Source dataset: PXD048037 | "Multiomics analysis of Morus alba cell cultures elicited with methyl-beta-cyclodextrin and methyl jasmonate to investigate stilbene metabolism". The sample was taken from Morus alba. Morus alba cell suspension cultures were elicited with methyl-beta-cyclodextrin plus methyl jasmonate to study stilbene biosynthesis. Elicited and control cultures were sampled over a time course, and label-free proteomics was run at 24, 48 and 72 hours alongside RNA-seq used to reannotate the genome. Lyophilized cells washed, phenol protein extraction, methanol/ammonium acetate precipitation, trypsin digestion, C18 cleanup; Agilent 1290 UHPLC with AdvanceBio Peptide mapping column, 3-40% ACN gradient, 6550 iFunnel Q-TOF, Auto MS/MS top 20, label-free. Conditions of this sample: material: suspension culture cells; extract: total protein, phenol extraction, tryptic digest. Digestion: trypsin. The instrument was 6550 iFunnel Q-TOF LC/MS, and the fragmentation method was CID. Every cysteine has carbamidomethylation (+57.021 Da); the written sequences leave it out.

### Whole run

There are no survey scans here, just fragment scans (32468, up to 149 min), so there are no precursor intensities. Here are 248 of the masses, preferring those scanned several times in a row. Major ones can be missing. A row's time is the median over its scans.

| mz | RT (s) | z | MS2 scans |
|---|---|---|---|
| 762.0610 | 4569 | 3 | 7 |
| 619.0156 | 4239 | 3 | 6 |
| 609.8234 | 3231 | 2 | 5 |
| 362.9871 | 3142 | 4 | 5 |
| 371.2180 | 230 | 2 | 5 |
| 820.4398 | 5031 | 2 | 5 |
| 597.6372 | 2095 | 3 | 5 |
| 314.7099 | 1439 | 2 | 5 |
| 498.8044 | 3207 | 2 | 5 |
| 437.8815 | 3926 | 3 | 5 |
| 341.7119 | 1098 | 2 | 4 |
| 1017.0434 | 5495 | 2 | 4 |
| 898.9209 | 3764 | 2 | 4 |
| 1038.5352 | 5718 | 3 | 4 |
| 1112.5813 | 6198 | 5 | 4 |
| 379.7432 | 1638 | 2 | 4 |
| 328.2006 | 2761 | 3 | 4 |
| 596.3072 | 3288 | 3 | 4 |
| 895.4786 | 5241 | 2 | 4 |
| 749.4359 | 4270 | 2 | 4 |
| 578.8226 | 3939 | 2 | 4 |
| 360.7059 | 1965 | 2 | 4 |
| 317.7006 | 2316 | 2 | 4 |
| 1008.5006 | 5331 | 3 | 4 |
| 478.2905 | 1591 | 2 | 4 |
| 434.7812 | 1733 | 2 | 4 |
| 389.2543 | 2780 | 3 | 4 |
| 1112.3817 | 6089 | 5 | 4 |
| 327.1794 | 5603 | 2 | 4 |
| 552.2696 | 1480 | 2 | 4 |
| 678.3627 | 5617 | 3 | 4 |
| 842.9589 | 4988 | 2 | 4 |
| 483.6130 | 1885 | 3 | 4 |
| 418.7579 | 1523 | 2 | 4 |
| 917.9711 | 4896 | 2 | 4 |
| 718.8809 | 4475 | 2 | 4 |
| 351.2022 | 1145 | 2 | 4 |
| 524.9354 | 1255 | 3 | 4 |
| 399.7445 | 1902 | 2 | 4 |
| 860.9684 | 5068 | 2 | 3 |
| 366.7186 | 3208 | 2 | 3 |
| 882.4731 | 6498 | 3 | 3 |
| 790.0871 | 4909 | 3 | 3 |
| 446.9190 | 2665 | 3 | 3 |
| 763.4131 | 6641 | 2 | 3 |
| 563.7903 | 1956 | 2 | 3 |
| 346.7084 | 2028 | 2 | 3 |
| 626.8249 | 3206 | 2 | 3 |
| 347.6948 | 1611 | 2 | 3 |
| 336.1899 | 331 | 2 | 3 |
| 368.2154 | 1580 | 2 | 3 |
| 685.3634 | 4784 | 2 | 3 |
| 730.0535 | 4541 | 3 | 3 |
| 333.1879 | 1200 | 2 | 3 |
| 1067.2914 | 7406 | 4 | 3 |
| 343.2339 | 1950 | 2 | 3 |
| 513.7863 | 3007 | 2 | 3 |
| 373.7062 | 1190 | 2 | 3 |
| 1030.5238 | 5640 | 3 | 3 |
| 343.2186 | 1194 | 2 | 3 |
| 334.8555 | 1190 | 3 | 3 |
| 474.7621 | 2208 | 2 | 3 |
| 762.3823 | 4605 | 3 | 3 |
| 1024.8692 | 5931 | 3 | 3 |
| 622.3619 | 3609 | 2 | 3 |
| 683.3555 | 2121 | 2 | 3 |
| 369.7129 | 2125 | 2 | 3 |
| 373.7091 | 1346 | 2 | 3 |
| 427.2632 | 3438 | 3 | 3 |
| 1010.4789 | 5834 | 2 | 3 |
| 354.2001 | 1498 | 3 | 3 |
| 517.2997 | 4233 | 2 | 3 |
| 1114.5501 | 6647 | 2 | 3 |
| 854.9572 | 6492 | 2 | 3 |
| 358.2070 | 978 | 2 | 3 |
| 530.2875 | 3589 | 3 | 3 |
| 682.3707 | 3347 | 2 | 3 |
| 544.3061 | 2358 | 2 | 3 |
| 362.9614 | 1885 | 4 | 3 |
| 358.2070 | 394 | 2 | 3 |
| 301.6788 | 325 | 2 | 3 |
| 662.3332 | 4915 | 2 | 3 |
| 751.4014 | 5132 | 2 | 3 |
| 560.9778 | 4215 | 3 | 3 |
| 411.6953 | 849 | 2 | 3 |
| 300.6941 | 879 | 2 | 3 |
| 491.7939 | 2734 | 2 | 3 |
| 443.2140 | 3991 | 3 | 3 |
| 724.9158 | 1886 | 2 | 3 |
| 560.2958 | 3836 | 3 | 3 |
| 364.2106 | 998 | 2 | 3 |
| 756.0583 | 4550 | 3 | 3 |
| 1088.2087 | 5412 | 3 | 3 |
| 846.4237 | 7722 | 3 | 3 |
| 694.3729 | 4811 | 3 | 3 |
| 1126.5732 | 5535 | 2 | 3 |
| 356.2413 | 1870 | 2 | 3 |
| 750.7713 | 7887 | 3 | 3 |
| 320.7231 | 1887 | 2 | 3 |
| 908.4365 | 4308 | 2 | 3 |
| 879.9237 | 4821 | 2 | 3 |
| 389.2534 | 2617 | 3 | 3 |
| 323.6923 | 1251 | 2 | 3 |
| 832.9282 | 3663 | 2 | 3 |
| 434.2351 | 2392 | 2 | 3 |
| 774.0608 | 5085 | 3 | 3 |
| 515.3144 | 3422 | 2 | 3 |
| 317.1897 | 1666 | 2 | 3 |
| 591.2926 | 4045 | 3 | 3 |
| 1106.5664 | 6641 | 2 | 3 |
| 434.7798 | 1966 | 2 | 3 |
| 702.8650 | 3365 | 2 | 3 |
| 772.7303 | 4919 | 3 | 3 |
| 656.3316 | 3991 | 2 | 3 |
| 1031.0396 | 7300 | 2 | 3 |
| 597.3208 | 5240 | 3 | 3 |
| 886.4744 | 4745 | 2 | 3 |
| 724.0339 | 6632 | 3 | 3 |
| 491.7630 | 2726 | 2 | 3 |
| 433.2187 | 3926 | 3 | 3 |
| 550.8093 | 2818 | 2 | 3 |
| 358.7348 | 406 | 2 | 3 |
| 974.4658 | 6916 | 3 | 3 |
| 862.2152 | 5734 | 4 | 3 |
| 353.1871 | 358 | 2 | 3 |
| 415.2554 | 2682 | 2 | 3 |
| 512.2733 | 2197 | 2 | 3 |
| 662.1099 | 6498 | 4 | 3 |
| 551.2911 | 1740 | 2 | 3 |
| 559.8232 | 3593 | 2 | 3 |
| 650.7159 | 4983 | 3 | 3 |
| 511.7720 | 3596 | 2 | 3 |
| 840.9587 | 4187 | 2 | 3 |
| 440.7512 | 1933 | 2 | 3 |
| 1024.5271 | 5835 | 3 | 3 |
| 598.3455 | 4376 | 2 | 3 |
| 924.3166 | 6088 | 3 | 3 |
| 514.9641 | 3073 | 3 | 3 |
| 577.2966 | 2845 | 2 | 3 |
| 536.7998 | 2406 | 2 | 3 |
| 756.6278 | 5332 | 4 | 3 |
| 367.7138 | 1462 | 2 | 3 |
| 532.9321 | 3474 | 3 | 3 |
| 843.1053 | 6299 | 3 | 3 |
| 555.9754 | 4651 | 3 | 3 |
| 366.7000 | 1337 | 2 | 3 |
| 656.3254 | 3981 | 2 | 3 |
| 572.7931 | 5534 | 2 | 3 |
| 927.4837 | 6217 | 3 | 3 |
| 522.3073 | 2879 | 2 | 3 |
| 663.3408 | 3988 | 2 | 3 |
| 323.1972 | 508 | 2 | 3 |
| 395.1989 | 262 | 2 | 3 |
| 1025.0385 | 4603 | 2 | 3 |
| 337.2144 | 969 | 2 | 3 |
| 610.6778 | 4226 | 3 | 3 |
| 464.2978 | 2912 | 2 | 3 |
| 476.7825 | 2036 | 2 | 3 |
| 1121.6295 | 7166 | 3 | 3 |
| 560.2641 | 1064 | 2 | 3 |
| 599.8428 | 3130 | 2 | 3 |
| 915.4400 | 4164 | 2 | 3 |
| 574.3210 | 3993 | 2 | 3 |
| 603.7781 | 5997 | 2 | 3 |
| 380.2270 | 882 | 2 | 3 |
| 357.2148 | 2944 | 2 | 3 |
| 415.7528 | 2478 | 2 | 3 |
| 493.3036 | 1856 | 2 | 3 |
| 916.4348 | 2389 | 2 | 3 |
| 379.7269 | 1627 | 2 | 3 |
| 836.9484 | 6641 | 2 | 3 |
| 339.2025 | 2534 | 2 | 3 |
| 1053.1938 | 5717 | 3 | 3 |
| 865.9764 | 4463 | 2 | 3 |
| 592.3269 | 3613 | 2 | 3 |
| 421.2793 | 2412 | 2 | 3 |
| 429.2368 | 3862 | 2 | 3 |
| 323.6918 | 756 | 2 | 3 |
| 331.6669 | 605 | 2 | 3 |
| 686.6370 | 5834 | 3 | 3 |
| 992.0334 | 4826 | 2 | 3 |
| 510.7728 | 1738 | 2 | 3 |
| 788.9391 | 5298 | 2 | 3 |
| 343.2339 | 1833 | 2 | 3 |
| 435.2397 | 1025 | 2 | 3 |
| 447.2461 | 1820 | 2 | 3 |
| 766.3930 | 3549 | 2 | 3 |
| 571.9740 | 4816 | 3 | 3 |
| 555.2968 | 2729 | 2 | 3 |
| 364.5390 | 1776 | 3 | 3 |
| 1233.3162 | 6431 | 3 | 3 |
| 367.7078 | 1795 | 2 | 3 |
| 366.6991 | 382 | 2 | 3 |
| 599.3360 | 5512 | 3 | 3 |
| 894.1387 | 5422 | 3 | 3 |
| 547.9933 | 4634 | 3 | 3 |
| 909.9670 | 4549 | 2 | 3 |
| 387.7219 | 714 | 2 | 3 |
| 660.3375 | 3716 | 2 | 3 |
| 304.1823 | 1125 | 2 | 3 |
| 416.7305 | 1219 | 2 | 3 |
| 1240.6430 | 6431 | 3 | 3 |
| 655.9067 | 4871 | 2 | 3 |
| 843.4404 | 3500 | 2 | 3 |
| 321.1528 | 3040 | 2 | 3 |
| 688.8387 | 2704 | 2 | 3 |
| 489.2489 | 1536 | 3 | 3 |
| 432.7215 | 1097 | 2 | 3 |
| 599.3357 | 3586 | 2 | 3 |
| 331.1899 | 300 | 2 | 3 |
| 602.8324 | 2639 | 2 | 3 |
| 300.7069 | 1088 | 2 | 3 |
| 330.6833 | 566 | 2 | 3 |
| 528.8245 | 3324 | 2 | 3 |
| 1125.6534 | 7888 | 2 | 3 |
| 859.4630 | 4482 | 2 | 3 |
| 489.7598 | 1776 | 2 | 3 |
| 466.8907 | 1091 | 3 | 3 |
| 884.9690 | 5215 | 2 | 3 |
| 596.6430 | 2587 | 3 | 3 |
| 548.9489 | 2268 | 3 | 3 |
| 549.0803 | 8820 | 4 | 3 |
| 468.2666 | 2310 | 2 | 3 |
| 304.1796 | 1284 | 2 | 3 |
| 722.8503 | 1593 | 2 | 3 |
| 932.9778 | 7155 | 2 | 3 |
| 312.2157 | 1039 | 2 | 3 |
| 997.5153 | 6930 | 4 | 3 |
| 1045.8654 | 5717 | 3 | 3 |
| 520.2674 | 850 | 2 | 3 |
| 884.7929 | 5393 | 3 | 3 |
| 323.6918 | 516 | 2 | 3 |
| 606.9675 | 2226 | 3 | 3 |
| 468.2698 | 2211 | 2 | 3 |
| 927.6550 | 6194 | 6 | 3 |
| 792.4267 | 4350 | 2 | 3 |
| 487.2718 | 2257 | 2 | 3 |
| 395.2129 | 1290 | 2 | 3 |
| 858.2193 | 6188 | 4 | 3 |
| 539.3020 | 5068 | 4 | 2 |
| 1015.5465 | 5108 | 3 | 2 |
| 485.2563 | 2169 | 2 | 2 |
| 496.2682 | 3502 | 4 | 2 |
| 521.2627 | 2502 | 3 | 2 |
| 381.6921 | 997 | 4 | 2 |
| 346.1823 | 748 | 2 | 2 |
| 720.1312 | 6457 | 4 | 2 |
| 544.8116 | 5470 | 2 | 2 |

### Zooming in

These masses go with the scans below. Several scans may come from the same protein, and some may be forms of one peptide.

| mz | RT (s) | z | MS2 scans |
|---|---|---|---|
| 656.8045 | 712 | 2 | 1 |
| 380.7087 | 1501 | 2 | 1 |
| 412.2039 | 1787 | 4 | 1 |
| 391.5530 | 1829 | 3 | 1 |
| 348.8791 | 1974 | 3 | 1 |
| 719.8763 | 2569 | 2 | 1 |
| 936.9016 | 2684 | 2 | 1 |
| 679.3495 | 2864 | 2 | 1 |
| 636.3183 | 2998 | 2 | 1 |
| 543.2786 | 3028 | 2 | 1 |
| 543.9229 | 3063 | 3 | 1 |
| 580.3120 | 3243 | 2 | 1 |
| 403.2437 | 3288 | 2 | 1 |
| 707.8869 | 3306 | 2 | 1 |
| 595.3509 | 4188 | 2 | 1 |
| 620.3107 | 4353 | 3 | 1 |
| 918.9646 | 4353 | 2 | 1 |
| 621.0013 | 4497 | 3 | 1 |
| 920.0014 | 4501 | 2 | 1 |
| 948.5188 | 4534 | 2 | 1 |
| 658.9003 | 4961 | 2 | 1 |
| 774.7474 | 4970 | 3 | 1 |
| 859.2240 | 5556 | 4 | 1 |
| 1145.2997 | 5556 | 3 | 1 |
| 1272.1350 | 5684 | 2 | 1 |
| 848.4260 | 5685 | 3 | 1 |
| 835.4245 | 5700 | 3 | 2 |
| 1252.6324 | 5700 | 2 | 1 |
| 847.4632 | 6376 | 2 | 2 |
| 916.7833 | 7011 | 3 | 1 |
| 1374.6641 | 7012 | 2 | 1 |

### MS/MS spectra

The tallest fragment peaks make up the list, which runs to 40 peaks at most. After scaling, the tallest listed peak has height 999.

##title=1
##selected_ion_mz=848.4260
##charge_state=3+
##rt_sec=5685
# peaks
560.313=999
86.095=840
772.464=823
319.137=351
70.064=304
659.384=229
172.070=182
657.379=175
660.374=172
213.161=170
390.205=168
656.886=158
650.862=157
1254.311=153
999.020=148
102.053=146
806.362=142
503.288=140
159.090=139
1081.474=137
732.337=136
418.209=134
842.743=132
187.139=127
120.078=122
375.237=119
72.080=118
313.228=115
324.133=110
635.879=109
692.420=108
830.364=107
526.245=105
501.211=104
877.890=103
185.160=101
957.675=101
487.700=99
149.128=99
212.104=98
Annotated peaks: 375.237 -> y3 | 503.288 -> y4 | 560.313 -> y5 | 659.384 -> y6 | 772.464 -> y7 | 172.070 -> b2 | 319.137 -> b3 | 418.209 -> b4 | 732.337 -> b6 | 1081.474 -> b9 | 842.743 -> parent-NH3+++ | 213.161 -> LV internal | 70.064 -> imm(P) | 72.080 -> imm(V) | 86.095 -> imm(L/I) | 120.078 -> imm(F) | 159.090 -> imm(W)
Suggested sequence: GNFVWQSFDYPTDTILVGQSLR - fairly high, 90%
From: Epidermis-specific secreted glycoprotein EP1 (L484_018656, W9SNF9, Morus notabilis)

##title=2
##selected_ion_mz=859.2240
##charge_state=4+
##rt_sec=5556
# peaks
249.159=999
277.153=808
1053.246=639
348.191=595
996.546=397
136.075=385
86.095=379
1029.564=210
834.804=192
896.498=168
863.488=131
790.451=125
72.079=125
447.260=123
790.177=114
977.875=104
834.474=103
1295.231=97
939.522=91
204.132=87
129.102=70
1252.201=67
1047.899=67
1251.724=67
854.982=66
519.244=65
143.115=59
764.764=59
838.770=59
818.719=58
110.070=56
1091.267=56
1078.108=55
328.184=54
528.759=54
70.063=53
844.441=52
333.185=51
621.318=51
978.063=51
Annotated peaks: 978.063 -> y18++ | 834.474 -> y23+++ | 863.488 -> y24+++ | 939.522 -> y26+++ | 996.546 -> y28+++ | 1029.564 -> y29+++ | 1053.246 -> y30+++ | 277.153 -> b2 | 348.191 -> b3 | 447.260 -> b4 | 249.159 -> a2 | 70.063 -> imm(P) | 72.079 -> imm(V) | 86.095 -> imm(L/I) | 110.070 -> imm(H) | 136.075 -> imm(Y) | 834.804 -> y23+++ M+1
Suggested sequence: YIAVGNEVSPIHQASLAQSLRPALVNVFNAVR - fairly high, 90%
From: glucan endo-1,3-beta-D-glucosidase (V5XWU1, Morus alba)

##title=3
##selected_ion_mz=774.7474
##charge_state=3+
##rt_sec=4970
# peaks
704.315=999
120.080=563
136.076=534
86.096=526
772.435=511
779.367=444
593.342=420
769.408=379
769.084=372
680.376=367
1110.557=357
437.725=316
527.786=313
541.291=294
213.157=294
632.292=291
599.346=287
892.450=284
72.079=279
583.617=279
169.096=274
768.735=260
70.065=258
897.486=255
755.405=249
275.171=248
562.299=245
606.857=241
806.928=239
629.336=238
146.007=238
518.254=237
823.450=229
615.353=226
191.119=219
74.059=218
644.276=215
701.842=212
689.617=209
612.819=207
Annotated peaks: 74.059 -> y1++ | 275.171 -> y2 | 518.254 -> y4 | 632.292 -> y5 | 779.367 -> y6 | 892.450 -> y7 | 1110.557 -> y9 | 593.342 -> b5 | 680.376 -> b11++ | 772.435 -> b13++ | 437.725 -> y7-H2O++ | 541.291 -> b9-H2O++ | 768.735 -> parent-H2O+++ | 70.065 -> imm(P) | 86.096 -> imm(L/I) | 120.080 -> imm(F) | 136.076 -> imm(Y)
Suggested sequence: RPNKPIETYLFALFNENQK - high, 99%
From: glucan endo-1,3-beta-D-glucosidase (V5XWU1, Morus alba)

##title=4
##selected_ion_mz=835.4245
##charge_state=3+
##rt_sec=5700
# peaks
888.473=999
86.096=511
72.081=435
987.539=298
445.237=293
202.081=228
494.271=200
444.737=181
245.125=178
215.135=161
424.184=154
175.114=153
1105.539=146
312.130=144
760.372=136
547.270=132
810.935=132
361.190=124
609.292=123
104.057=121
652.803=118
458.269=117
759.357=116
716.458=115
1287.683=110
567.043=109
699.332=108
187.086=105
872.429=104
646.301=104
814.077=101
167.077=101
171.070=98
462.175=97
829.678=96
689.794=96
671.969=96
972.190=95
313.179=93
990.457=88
Annotated peaks: 458.269 -> y4 | 888.473 -> y7 | 444.737 -> y7++ | 987.539 -> y8 | 494.271 -> y8++ | 1287.683 -> y11 | 215.135 -> b2 | 646.301 -> b7 | 990.457 -> b10 | 699.332 -> b8-H2O | 202.081 -> SN internal | 245.125 -> PF internal | 72.081 -> imm(V) | 86.096 -> imm(L/I)
Suggested sequence: LTDASSAASWVQSNVVPFWPSVR - fairly high, 90%
From: glucan endo-1,3-beta-D-glucosidase (V5XWU1, Morus alba)

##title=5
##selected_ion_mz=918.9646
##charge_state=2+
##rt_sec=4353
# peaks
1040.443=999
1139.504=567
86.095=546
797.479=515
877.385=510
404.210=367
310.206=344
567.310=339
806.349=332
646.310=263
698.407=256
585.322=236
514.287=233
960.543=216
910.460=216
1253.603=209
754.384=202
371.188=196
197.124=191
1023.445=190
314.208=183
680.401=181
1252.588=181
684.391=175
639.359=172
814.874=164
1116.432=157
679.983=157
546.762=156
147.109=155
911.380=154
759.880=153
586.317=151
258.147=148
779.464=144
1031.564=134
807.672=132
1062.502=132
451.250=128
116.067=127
Annotated peaks: 404.210 -> y4 | 646.310 -> y6 | 806.349 -> y7 | 877.385 -> y8 | 1040.443 -> y9 | 1139.504 -> y10 | 1252.588 -> y11 | 514.287 -> b5 | 585.322 -> b6 | 698.407 -> b7 | 797.479 -> b8 | 960.543 -> b9 | 1031.564 -> b10 | 258.147 -> y2-H2O | 567.310 -> b6-H2O | 680.401 -> b7-H2O | 779.464 -> b8-H2O | 910.460 -> parent-NH3++ | 86.095 -> imm(L/I)
Suggested sequence: LTLADALVYACNQGAEK - high, 99%
From: Leucine aminopeptidase 3 (L484_002874, W9RX96, Morus notabilis)

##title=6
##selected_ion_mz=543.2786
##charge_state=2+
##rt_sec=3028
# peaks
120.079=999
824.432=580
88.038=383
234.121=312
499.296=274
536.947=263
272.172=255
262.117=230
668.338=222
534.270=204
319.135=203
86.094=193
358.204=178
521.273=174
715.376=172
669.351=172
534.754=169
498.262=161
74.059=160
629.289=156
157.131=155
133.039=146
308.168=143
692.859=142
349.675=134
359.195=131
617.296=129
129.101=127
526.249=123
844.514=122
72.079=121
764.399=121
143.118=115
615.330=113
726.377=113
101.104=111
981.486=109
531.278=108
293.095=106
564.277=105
Annotated peaks: 358.204 -> y3 | 521.273 -> y4 | 668.338 -> y5 | 824.432 -> y7 | 262.117 -> b2 | 319.135 -> b3 | 129.101 -> y1-H2O | 234.121 -> a2 | 534.270 -> parent-H2O++ | 534.754 -> parent-NH3++ | 72.079 -> imm(V) | 120.079 -> imm(F)
Suggested sequence: NFGVFYPNK - fairly high, 90%
From: glucan endo-1,3-beta-D-glucosidase (V5XWU1, Morus alba)

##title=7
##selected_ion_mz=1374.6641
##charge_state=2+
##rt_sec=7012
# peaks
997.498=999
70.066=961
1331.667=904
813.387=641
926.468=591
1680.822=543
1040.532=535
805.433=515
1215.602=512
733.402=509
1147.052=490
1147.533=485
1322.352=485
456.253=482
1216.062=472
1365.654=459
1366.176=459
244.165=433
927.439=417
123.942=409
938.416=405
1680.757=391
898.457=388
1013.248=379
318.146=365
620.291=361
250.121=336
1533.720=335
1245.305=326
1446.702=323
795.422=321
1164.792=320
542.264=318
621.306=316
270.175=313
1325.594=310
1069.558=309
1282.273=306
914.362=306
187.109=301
Annotated peaks: 733.402 -> y6 | 1331.667 -> y12 | 1446.702 -> y13 | 1533.720 -> y14 | 1680.822 -> y15 | 1147.052 -> y21++ | 456.253 -> b4 | 795.422 -> b7 | 926.468 -> b8 | 997.498 -> b9 | 1215.602 -> b11 | 1365.654 -> parent-H2O++ | 1366.176 -> parent-NH3++ | 542.264 -> PELMA internal | 70.066 -> imm(P)
Suggested sequence: ILNDPELMAAFSDPEVMAALQDVMK - fairly high, 90%
From: Hsc70-interacting protein (L484_018995, W9QUF2, Morus notabilis)

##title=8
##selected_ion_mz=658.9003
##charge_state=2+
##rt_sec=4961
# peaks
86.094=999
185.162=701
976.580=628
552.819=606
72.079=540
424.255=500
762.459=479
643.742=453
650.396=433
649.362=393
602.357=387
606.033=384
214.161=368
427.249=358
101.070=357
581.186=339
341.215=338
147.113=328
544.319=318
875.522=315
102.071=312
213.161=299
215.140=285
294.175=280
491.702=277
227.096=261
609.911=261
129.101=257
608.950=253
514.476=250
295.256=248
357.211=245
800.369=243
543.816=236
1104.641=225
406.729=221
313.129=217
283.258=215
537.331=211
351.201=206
Annotated peaks: 147.113 -> y1 | 351.201 -> y3 | 649.362 -> y6 | 762.459 -> y7 | 875.522 -> y8 | 976.580 -> y9 | 1104.641 -> y10 | 552.819 -> y10++ | 602.357 -> y11++ | 213.161 -> b2 | 341.215 -> b3 | 129.101 -> y1-H2O | 543.816 -> y10-H2O++ | 544.319 -> y10-NH3++ | 424.255 -> b4-H2O | 537.331 -> b5-H2O | 185.162 -> a2 | 650.396 -> parent-NH3++ | 215.140 -> TI internal | 72.079 -> imm(V) | 86.094 -> imm(L/I) | 101.070 -> imm(Q)
Suggested sequence: IVQTILNLAGFK - high, 99%
From: 30S ribosomal protein S5 (L484_025882, W9R2K0, Morus notabilis)

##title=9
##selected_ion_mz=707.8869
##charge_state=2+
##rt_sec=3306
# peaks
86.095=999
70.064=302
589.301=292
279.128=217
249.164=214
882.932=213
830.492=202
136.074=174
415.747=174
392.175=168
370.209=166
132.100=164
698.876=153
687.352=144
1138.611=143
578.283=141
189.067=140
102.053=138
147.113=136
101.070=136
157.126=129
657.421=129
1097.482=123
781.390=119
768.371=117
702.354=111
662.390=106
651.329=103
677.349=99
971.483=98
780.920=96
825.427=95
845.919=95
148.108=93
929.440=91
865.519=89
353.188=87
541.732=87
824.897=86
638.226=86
Annotated peaks: 147.113 -> y1 | 657.421 -> y6 | 865.519 -> y8 | 1138.611 -> y11 | 651.329 -> y12++ | 392.175 -> b3 | 578.283 -> b11++ | 249.164 -> a2 | 698.876 -> parent-H2O++ | 86.095 -> imm(L/I) | 136.074 -> imm(Y)
Suggested sequence: IYDASHAVLNALK - high, 99%
From: glucan endo-1,3-beta-D-glucosidase (V5XWU1, Morus alba)

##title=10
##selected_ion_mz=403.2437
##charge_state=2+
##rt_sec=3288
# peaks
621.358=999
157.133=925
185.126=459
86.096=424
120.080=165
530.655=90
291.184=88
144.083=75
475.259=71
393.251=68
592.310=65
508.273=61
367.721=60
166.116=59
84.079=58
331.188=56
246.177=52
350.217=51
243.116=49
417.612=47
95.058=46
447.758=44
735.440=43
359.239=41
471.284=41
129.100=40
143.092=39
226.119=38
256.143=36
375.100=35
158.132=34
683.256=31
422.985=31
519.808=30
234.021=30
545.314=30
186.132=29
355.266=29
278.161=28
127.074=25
Annotated peaks: 246.177 -> y2 | 393.251 -> y3 | 508.273 -> y4 | 621.358 -> y5 | 367.721 -> y6++ | 185.126 -> b2 | 129.100 -> y1-H2O | 157.133 -> a2 | 84.079 -> imm(K-NH3) | 86.096 -> imm(L/I) | 120.080 -> imm(F) | 186.132 -> b2 M+1
Suggested sequence: AIIDFVK - fairly high, 95%
From: Uncharacterized protein (L484_010030, W9SA57, Morus notabilis)

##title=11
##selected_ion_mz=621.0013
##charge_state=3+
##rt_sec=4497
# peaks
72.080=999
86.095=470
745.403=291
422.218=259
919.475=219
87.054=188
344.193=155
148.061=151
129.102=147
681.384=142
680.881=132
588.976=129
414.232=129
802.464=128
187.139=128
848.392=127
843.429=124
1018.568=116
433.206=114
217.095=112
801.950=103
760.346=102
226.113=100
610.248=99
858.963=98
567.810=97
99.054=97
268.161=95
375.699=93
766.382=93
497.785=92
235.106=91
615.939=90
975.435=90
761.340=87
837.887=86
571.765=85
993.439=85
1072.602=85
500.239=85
Annotated peaks: no assignments
Suggested sequence: unidentified

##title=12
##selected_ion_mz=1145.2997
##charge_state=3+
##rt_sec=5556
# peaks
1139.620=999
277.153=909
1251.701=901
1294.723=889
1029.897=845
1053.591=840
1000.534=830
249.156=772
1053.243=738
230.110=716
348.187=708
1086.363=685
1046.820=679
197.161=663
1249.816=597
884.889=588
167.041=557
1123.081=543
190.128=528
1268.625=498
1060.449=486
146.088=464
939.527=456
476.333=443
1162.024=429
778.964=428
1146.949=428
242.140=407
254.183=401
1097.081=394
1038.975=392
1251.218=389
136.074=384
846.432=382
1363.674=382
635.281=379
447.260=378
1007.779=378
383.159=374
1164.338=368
The same neutral mass as scan 2, in a different charge state and at about the same time. The peaks in common include that scan's b2, b3, b4 and y30+++.
Annotated peaks: 1251.218 -> y23++ | 1294.723 -> y24++ | 1053.243 -> y30+++ | 277.153 -> b2 | 348.187 -> b3 | 447.260 -> b4 | 846.432 -> b8 | 249.156 -> a2 | 1139.620 -> parent-NH3+++ | 136.074 -> imm(Y)
Suggested sequence: YIAVGNEVSPIHQASLAQSLRPALVNVFNAVR - low, 60%
From: glucan endo-1,3-beta-D-glucosidase (V5XWU1, Morus alba), if the peptide is right

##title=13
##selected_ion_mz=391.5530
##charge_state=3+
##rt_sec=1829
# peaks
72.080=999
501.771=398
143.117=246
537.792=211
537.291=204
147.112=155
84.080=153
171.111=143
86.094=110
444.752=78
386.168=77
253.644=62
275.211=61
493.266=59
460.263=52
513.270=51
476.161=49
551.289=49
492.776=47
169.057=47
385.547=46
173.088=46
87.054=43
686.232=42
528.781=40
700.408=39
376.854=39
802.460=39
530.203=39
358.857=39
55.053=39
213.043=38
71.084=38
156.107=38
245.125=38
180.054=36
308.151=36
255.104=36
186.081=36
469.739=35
Annotated peaks: 147.112 -> y1 | 700.408 -> y6 | 444.752 -> y8++ | 501.771 -> y9++ | 537.291 -> y10++ | 171.111 -> b2 | 492.776 -> y9-H2O++ | 493.266 -> y9-NH3++ | 528.781 -> y10-NH3++ | 143.117 -> a2 | 385.547 -> parent-H2O+++ | 72.080 -> imm(V) | 84.080 -> imm(K-NH3) | 86.094 -> imm(L/I) | 87.054 -> imm(N) | 537.792 -> y10++ M+1
Suggested sequence: VANSTHVGFIK - high, 99%
From: Epidermis-specific secreted glycoprotein EP1 (L484_018656, W9SNF9, Morus notabilis)

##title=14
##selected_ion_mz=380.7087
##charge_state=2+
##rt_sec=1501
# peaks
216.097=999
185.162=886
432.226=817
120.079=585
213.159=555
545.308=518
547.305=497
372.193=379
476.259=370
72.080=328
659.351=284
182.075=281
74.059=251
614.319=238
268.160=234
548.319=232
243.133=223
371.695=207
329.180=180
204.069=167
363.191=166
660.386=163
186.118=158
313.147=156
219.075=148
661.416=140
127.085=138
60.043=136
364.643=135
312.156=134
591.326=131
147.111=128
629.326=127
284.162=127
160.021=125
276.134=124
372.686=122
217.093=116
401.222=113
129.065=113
Annotated peaks: 147.111 -> y1 | 432.226 -> y4 | 545.308 -> y5 | 659.351 -> y6 | 216.097 -> b2 | 329.180 -> b3 | 312.156 -> b3-NH3 | 74.059 -> a1 | 371.695 -> parent-H2O++ | 372.193 -> parent-NH3++
Suggested sequence: TNIPGMK - fairly high, 90%
From: Polyadenylate-binding protein 2 (L484_017089, W9S1J9, Morus notabilis)

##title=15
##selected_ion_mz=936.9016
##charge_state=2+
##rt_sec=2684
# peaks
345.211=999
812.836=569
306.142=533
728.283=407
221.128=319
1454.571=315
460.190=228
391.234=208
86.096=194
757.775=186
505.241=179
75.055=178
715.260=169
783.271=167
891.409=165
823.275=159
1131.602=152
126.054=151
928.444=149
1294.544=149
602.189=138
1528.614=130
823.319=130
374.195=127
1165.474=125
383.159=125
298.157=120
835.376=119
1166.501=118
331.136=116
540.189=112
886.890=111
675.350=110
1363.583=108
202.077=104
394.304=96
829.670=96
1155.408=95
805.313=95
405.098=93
Annotated peaks: 345.211 -> y3 | 505.241 -> y4 | 675.350 -> y6 | 835.376 -> y7 | 1165.474 -> y10 | 1294.544 -> y11 | 1454.571 -> y12 | 812.836 -> y14++ | 306.142 -> b3 | 823.319 -> b7 | 1528.614 -> b13 | 805.313 -> b7-H2O | 221.128 -> a2 | 86.096 -> imm(L/I)
Suggested sequence: TFGLCEDSQCVACPTK - high, 99%
From: Epidermis-specific secreted glycoprotein EP1 (L484_018656, W9SNF9, Morus notabilis)

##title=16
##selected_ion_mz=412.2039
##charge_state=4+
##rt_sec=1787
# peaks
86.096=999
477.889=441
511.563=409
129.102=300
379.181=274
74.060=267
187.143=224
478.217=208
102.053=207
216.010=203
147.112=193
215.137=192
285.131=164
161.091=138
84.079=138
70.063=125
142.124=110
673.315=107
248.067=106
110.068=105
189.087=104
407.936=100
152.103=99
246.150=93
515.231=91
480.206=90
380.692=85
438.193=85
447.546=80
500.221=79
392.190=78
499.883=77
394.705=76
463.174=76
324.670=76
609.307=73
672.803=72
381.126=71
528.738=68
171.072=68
Annotated peaks: no assignments
Suggested sequence: unassigned

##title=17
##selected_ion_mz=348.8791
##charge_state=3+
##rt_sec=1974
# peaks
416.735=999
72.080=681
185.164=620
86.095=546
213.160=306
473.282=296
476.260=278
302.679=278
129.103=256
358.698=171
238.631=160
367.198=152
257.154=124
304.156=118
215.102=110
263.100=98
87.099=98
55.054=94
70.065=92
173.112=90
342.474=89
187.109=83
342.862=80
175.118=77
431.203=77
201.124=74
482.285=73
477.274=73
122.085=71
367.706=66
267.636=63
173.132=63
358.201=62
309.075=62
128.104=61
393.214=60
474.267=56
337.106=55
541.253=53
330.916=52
Annotated peaks: 175.118 -> y1 | 476.260 -> y4 | 238.631 -> y4++ | 302.679 -> y5++ | 367.198 -> y6++ | 416.735 -> y7++ | 473.282 -> y8++ | 213.160 -> b2 | 358.201 -> y6-H2O++ | 185.164 -> a2 | 70.065 -> imm(P) | 72.080 -> imm(V) | 86.095 -> imm(L/I) | 87.099 -> imm(L/I) M+1
Suggested sequence: VIVEKPFGR - high, 99%
From: Glucose-6-phosphate 1-dehydrogenase (L484_016375, W9SCJ1, Morus notabilis)

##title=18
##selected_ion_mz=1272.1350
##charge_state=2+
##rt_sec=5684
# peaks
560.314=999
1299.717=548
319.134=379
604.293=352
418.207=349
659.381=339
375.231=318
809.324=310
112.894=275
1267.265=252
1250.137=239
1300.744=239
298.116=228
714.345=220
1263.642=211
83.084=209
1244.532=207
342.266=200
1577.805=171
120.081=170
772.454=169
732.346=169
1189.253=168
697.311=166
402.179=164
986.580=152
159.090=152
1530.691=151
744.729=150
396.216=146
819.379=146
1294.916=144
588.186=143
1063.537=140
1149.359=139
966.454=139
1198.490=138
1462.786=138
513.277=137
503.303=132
Same neutral mass as scan 1, at another charge and at about the same time. The peaks in common include that scan's b3, b4, b6, y3, y5, y6 and y7.
Annotated peaks: 375.231 -> y3 | 503.303 -> y4 | 560.314 -> y5 | 659.381 -> y6 | 772.454 -> y7 | 986.580 -> y9 | 1299.717 -> y12 | 1462.786 -> y13 | 1577.805 -> y14 | 1063.537 -> y18++ | 319.134 -> b3 | 418.207 -> b4 | 604.293 -> b5 | 732.346 -> b6 | 819.379 -> b7 | 966.454 -> b8 | 1244.532 -> b10 | 714.345 -> b6-H2O | 1263.642 -> parent-NH3++ | 120.081 -> imm(F) | 159.090 -> imm(W)
Suggested sequence: GNFVWQSFDYPTDTILVGQSLR - high, 99%
From: Epidermis-specific secreted glycoprotein EP1 (L484_018656, W9SNF9, Morus notabilis)

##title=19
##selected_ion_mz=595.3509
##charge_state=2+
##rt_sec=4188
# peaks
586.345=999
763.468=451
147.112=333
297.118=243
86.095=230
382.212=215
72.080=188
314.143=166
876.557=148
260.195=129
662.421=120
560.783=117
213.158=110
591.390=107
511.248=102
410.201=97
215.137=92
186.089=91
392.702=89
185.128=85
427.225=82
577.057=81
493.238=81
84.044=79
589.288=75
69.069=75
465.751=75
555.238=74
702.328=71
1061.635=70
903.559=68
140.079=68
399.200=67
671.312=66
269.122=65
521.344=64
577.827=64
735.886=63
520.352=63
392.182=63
Annotated peaks: 147.112 -> y1 | 260.195 -> y2 | 520.352 -> y4 | 591.390 -> y5 | 662.421 -> y6 | 763.468 -> y7 | 876.557 -> y8 | 1061.635 -> y11 | 186.089 -> b2 | 314.143 -> b4 | 427.225 -> b5 | 297.118 -> b4-NH3 | 410.201 -> b5-NH3 | 511.248 -> b6-NH3 | 586.345 -> parent-H2O++ | 185.128 -> AI internal | 215.137 -> IT internal | 84.044 -> imm(Q-NH3) | 86.095 -> imm(L/I)
Suggested sequence: QGGAITAALFLK - high, 99%
From: Leucine aminopeptidase 3 (L484_002874, W9RX96, Morus notabilis)

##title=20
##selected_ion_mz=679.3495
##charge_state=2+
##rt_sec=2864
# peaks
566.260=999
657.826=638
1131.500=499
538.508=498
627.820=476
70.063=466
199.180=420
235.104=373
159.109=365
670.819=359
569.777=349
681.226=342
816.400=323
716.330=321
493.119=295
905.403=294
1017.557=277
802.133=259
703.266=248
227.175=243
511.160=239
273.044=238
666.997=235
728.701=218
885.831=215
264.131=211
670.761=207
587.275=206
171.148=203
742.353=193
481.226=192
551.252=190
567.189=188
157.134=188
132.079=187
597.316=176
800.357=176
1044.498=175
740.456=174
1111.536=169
Annotated peaks: 742.353 -> y6 | 905.403 -> y7 | 1131.500 -> y9 | 566.260 -> y9++ | 227.175 -> b2 | 199.180 -> a2 | 670.819 -> parent-NH3++ | 70.063 -> imm(P)
Suggested sequence: IIPEYYPYGSR - fairly high, 90%
From: Glucose-6-phosphate 1-dehydrogenase (L484_016375, W9SCJ1, Morus notabilis)

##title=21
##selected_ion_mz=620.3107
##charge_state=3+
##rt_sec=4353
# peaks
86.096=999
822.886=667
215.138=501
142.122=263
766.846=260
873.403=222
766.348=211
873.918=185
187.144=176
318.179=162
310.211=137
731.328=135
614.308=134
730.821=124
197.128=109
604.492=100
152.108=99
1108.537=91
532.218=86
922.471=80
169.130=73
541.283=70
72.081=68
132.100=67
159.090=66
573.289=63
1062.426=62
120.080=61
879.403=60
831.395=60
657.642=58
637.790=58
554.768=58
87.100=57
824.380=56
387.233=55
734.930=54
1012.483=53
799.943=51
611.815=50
Annotated peaks: no assignments
Suggested sequence: unknown

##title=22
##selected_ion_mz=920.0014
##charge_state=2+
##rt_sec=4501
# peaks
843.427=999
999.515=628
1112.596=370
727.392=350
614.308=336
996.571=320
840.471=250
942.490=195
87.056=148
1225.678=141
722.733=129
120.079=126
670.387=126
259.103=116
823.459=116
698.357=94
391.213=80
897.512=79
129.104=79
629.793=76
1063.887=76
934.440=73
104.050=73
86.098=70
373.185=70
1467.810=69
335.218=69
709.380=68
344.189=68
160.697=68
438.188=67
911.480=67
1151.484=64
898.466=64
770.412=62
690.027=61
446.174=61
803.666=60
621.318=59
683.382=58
Annotated peaks: 843.427 -> y7 | 942.490 -> y8 | 999.515 -> y9 | 1112.596 -> y10 | 1225.678 -> y11 | 1467.810 -> y13 | 259.103 -> b3 | 614.308 -> b6 | 727.392 -> b7 | 840.471 -> b8 | 897.512 -> b9 | 996.571 -> b10 | 709.380 -> b7-H2O | 823.459 -> b8-NH3 | 911.480 -> parent-NH3++ | 86.098 -> imm(L/I) | 87.056 -> imm(N)
Suggested sequence: GSNIELILGVPNSELQR - fairly high, 90%
From: glucan endo-1,3-beta-D-glucosidase (V5XWU1, Morus alba)

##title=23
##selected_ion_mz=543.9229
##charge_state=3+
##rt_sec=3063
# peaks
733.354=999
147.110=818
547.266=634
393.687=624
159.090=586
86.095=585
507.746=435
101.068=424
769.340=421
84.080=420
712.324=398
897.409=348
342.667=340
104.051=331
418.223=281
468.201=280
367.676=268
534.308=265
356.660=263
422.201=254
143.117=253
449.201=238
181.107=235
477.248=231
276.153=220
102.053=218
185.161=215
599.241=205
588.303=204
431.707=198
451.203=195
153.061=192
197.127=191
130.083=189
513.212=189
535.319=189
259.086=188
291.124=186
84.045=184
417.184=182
Annotated peaks: 147.110 -> y1 | 418.223 -> y4 | 547.266 -> y5 | 733.354 -> y6 | 468.201 -> b5 | 599.241 -> b6 | 712.324 -> b7 | 356.660 -> b7++ | 769.340 -> b8 | 897.409 -> b9 | 449.201 -> b9++ | 130.083 -> y1-NH3 | 422.201 -> y7-H2O++ | 451.203 -> y8-NH3++ | 507.746 -> y9-NH3++ | 291.124 -> b6-H2O++ | 84.045 -> imm(E-H2O) | 84.080 -> imm(K-NH3) | 86.095 -> imm(L/I) | 101.068 -> imm(Q) | 102.053 -> imm(E) | 104.051 -> imm(M) | 159.090 -> imm(W)
Suggested sequence: GMAHAMLGQWEEAAK - high, 99%
From: Hsc70-interacting protein (L484_018995, W9QUF2, Morus notabilis)

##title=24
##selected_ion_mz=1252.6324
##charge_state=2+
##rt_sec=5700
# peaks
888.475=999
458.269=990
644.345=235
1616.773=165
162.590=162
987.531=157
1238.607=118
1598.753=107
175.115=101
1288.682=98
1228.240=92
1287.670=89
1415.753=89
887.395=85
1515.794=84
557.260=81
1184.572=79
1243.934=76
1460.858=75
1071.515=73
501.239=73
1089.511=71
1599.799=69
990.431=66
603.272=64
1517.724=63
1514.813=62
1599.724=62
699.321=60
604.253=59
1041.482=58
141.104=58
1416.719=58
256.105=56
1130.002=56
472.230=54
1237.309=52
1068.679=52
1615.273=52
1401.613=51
Same neutral mass as scan 4, in a different charge state and at about the same time. Recurring here: scan 4's y4, y7, y8 and y11.
Annotated peaks: 175.115 -> y1 | 458.269 -> y4 | 644.345 -> y5 | 888.475 -> y7 | 987.531 -> y8 | 1287.670 -> y11 | 1415.753 -> y12 | 1514.813 -> y13 | 990.431 -> b10 | 1089.511 -> b11 | 1517.724 -> b15 | 1616.773 -> b16 | 557.260 -> b6-H2O | 699.321 -> b8-H2O | 1071.515 -> b11-H2O | 1401.613 -> b14-NH3 | 1598.753 -> b16-H2O | 1599.724 -> b16-NH3 | 501.239 -> SWVQ internal | 1288.682 -> y11 M+1
Suggested sequence: LTDASSAASWVQSNVVPFWPSVR - fairly high, 90%
From: glucan endo-1,3-beta-D-glucosidase (V5XWU1, Morus alba)

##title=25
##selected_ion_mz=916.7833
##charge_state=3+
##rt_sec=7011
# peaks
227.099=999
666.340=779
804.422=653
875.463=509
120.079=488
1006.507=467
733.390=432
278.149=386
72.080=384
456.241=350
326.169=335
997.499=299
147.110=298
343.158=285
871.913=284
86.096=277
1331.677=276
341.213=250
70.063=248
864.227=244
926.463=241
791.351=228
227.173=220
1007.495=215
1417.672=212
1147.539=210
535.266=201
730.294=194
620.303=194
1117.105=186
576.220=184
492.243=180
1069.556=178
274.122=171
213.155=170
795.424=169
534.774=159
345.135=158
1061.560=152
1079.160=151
Same neutral mass as scan 7, in a different charge state and at about the same time. Shared peaks include scan 7's b7, b8, b9, y6 and y12.
Annotated peaks: 147.110 -> y1 | 278.149 -> y2 | 492.243 -> y4 | 620.303 -> y5 | 733.390 -> y6 | 804.422 -> y7 | 875.463 -> y8 | 1006.507 -> y9 | 1331.677 -> y12 | 666.340 -> y12++ | 227.173 -> b2 | 341.213 -> b3 | 456.241 -> b4 | 795.424 -> b7 | 926.463 -> b8 | 997.499 -> b9 | 1417.672 -> b13 | 274.122 -> MAA internal | 326.169 -> PEV internal | 343.158 -> LND internal | 70.063 -> imm(P) | 72.080 -> imm(V) | 86.096 -> imm(L/I) | 120.079 -> imm(F)
Suggested sequence: ILNDPELMAAFSDPEVMAALQDVMK - high, 99%
From: Hsc70-interacting protein (L484_018995, W9QUF2, Morus notabilis)

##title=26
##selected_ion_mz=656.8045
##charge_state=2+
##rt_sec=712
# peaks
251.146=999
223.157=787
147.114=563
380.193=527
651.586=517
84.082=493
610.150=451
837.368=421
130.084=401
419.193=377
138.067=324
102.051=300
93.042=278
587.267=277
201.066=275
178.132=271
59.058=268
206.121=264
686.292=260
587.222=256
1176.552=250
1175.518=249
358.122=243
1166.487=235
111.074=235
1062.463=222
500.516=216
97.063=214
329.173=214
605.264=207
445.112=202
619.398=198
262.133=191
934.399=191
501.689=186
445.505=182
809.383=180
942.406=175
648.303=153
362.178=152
Annotated peaks: no assignments
Suggested sequence: no confident match

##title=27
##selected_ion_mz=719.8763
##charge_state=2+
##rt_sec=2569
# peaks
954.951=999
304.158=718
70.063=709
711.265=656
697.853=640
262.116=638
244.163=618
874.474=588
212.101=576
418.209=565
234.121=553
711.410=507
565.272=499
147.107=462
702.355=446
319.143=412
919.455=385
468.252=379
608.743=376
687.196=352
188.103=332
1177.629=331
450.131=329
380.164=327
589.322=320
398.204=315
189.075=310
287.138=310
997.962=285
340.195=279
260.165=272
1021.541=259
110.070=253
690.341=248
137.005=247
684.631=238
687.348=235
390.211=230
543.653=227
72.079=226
Compared with scan 6, this peptide measures about 353.20 Da heavier. Shared peaks include scan 6's b2 and b3. Shifted by that mass: scan 6's y3 to 711.410 (y6 here), y4 to 874.474 (y7 here), y5 to 1021.541 (y8 here), y7 to 1177.629 (y10 here).
Annotated peaks: 244.163 -> y2 | 711.410 -> y6 | 874.474 -> y7 | 1021.541 -> y8 | 1177.629 -> y10 | 589.322 -> y10++ | 262.116 -> b2 | 319.143 -> b3 | 418.209 -> b4 | 565.272 -> b5 | 234.121 -> a2 | 390.211 -> a4 | 340.195 -> PNK internal | 468.252 -> PNKQ internal | 70.063 -> imm(P) | 72.079 -> imm(V)
Suggested sequence: NFGVFYPNKQPK - high, 99%
From: glucan endo-1,3-beta-D-glucosidase (V5XWU1, Morus alba)

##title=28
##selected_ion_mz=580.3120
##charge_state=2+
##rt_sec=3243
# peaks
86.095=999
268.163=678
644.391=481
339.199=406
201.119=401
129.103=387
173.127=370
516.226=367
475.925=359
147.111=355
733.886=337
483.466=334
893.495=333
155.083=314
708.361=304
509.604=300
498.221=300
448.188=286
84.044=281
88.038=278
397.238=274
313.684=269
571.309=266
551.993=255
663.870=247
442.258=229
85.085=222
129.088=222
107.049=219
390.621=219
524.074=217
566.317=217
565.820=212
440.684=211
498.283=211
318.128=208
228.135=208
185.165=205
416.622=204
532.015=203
Annotated peaks: no assignments
Suggested sequence: unidentified

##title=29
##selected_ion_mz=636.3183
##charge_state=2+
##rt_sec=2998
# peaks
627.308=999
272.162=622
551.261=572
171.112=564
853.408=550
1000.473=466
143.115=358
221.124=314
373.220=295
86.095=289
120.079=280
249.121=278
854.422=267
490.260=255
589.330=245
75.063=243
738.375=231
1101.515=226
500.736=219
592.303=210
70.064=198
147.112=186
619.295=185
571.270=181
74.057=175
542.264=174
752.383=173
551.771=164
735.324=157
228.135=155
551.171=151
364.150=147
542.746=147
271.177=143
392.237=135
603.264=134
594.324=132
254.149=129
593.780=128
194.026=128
Annotated peaks: 147.112 -> y1 | 594.324 -> y5 | 738.375 -> y7 | 853.408 -> y8 | 1000.473 -> y9 | 500.736 -> y9++ | 1101.515 -> y10 | 551.261 -> y10++ | 171.112 -> b2 | 272.162 -> b3 | 735.324 -> b8 | 542.264 -> y10-H2O++ | 542.746 -> y10-NH3++ | 254.149 -> b3-H2O | 143.115 -> a2 | 627.308 -> parent-H2O++ | 228.135 -> NI internal | 249.121 -> TF internal | 364.150 -> TFD internal | 86.095 -> imm(L/I) | 120.079 -> imm(F)
Suggested sequence: GLTFDSGGYNIK - high, 99%
From: Leucine aminopeptidase 3 (L484_002874, W9RX96, Morus notabilis)

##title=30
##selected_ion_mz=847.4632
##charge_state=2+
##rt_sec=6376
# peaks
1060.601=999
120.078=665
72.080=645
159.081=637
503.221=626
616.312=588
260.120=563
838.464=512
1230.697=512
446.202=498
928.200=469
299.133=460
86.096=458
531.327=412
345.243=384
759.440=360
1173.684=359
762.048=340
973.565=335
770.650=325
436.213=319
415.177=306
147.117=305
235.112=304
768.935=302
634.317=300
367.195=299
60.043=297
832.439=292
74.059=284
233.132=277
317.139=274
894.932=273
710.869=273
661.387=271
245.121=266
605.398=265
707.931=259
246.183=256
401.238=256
Annotated peaks: 246.183 -> y2 | 345.243 -> y3 | 531.327 -> y4 | 759.440 -> y6 | 973.565 -> y8 | 1060.601 -> y9 | 1173.684 -> y10 | 1230.697 -> y11 | 260.120 -> b3 | 317.139 -> b4 | 634.317 -> b7 | 299.133 -> b4-H2O | 446.202 -> b5-H2O | 503.221 -> b6-H2O | 616.312 -> b7-H2O | 838.464 -> parent-H2O++ | 401.238 -> STLV internal | 72.080 -> imm(V) | 74.059 -> imm(T) | 86.096 -> imm(L/I)
Suggested sequence: SATGFGISTLVEWVVK - high, 99%
From: Leucine aminopeptidase 3 (L484_002874, W9RX96, Morus notabilis)

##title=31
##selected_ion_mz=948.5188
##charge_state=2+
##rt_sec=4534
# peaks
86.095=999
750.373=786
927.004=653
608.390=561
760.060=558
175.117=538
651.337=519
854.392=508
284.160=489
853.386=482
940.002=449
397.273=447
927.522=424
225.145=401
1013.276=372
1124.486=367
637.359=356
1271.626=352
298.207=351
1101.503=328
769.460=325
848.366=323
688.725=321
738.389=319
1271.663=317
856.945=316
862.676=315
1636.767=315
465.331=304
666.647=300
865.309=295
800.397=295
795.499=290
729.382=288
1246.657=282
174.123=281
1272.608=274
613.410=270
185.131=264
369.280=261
Annotated peaks: 651.337 -> y6 | 738.389 -> y7 | 853.386 -> y8 | 1101.503 -> y10 | 1271.626 -> y12 | 750.373 -> y14++ | 185.131 -> b2 | 298.207 -> b3 | 397.273 -> b4 | 795.499 -> b8 | 369.280 -> a4 | 940.002 -> parent-NH3++ | 86.095 -> imm(L/I) | 854.392 -> y8 M+1
Suggested sequence: LALVGK(carb)GLTFDSGGYNIK - low, 40%
From: Leucine aminopeptidase 3 (L484_002874, W9RX96, Morus notabilis), if the peptide is right

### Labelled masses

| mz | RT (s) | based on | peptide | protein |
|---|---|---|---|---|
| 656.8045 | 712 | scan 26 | unknown | - |
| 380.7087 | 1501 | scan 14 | TNIPGMK | Polyadenylate-binding protein 2 (W9S1J9) |
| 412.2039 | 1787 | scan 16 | unknown | - |
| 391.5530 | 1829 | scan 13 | VANSTHVGFIK | Epidermis-specific secreted glycoprotein EP1 (W9SNF9) |
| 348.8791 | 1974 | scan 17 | VIVEKPFGR | Glucose-6-phosphate 1-dehydrogenase (W9SCJ1) |
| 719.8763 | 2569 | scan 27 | NFGVFYPNKQPK | glucan endo-1,3-beta-D-glucosidase (V5XWU1) |
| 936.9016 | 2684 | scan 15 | TFGLCEDSQCVACPTK | Epidermis-specific secreted glycoprotein EP1 (W9SNF9) |
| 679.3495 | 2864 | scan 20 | IIPEYYPYGSR | Glucose-6-phosphate 1-dehydrogenase (W9SCJ1) |
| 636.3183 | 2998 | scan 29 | GLTFDSGGYNIK | Leucine aminopeptidase 3 (W9RX96) |
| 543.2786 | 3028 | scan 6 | NFGVFYPNK | glucan endo-1,3-beta-D-glucosidase (V5XWU1) |
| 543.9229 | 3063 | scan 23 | GMAHAMLGQWEEAAK | Hsc70-interacting protein (W9QUF2) |
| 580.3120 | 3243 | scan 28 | unknown | - |
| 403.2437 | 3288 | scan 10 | AIIDFVK | Uncharacterized protein (W9SA57) |
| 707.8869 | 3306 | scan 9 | IYDASHAVLNALK | glucan endo-1,3-beta-D-glucosidase (V5XWU1) |
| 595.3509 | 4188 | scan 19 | QGGAITAALFLK | Leucine aminopeptidase 3 (W9RX96) |
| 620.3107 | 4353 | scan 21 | unknown | - |
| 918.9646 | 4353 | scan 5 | LTLADALVYACNQGAEK | Leucine aminopeptidase 3 (W9RX96) |
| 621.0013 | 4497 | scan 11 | unknown | - |
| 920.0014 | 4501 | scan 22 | GSNIELILGVPNSELQR | glucan endo-1,3-beta-D-glucosidase (V5XWU1) |
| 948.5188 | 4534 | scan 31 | LALVGK(carb)GLTFDSGGYNIK (only a guess) | Leucine aminopeptidase 3 (W9RX96), if the peptide is right |
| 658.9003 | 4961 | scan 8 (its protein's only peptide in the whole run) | IVQTILNLAGFK | 30S ribosomal protein S5 (W9R2K0) (rests on one peptide) |
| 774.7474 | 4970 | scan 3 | RPNKPIETYLFALFNENQK | glucan endo-1,3-beta-D-glucosidase (V5XWU1) |
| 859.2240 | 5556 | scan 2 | YIAVGNEVSPIHQASLAQSLRPALVNVFNAVR | glucan endo-1,3-beta-D-glucosidase (V5XWU1) |
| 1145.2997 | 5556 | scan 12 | YIAVGNEVSPIHQASLAQSLRPALVNVFNAVR (uncertain) | glucan endo-1,3-beta-D-glucosidase (V5XWU1), if the peptide is right |
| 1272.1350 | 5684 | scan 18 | GNFVWQSFDYPTDTILVGQSLR | Epidermis-specific secreted glycoprotein EP1 (W9SNF9) |
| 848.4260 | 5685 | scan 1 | GNFVWQSFDYPTDTILVGQSLR | Epidermis-specific secreted glycoprotein EP1 (W9SNF9) |
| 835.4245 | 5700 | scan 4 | LTDASSAASWVQSNVVPFWPSVR | glucan endo-1,3-beta-D-glucosidase (V5XWU1) |
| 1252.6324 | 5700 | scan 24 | LTDASSAASWVQSNVVPFWPSVR | glucan endo-1,3-beta-D-glucosidase (V5XWU1) |
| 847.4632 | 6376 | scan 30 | SATGFGISTLVEWVVK | Leucine aminopeptidase 3 (W9RX96) |
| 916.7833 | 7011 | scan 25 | ILNDPELMAAFSDPEVMAALQDVMK | Hsc70-interacting protein (W9QUF2) |
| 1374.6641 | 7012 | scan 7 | ILNDPELMAAFSDPEVMAALQDVMK | Hsc70-interacting protein (W9QUF2) |

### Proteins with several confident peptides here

- Scans 1, 13, 15 and 18: 3 peptides of Epidermis-specific secreted glycoprotein EP1 (L484_018656, W9SNF9, Morus notabilis). These scans cover residues 157-178, 318-333 and 416-426 of its 429 residues.
- Scans 2, 3, 4, 6, 9, 22, 24 and 27: 7 peptides of glucan endo-1,3-beta-D-glucosidase (V5XWU1, Morus alba). These scans cover residues 58-110, 113-144, 297-315 and 322-333 of its 342 residues. Scan 12 may belong here too.
- Scans 5, 19, 29 and 30: 4 peptides of Leucine aminopeptidase 3 (L484_002874, W9RX96, Morus notabilis). These scans cover residues 349-360, 438-454, 525-536 and 561-576 of its 579 residues. Scan 31 may belong here too.
- Scans 7, 23 and 25: 2 peptides of Hsc70-interacting protein (L484_018995, W9QUF2, Morus notabilis). These scans cover residues 195-209 and 330-354 of its 383 residues.
- Scans 17 and 20: 2 peptides of Glucose-6-phosphate 1-dehydrogenase (L484_016375, W9SCJ1, Morus notabilis). These scans cover residues 253-261 and 567-577 of its 600 residues.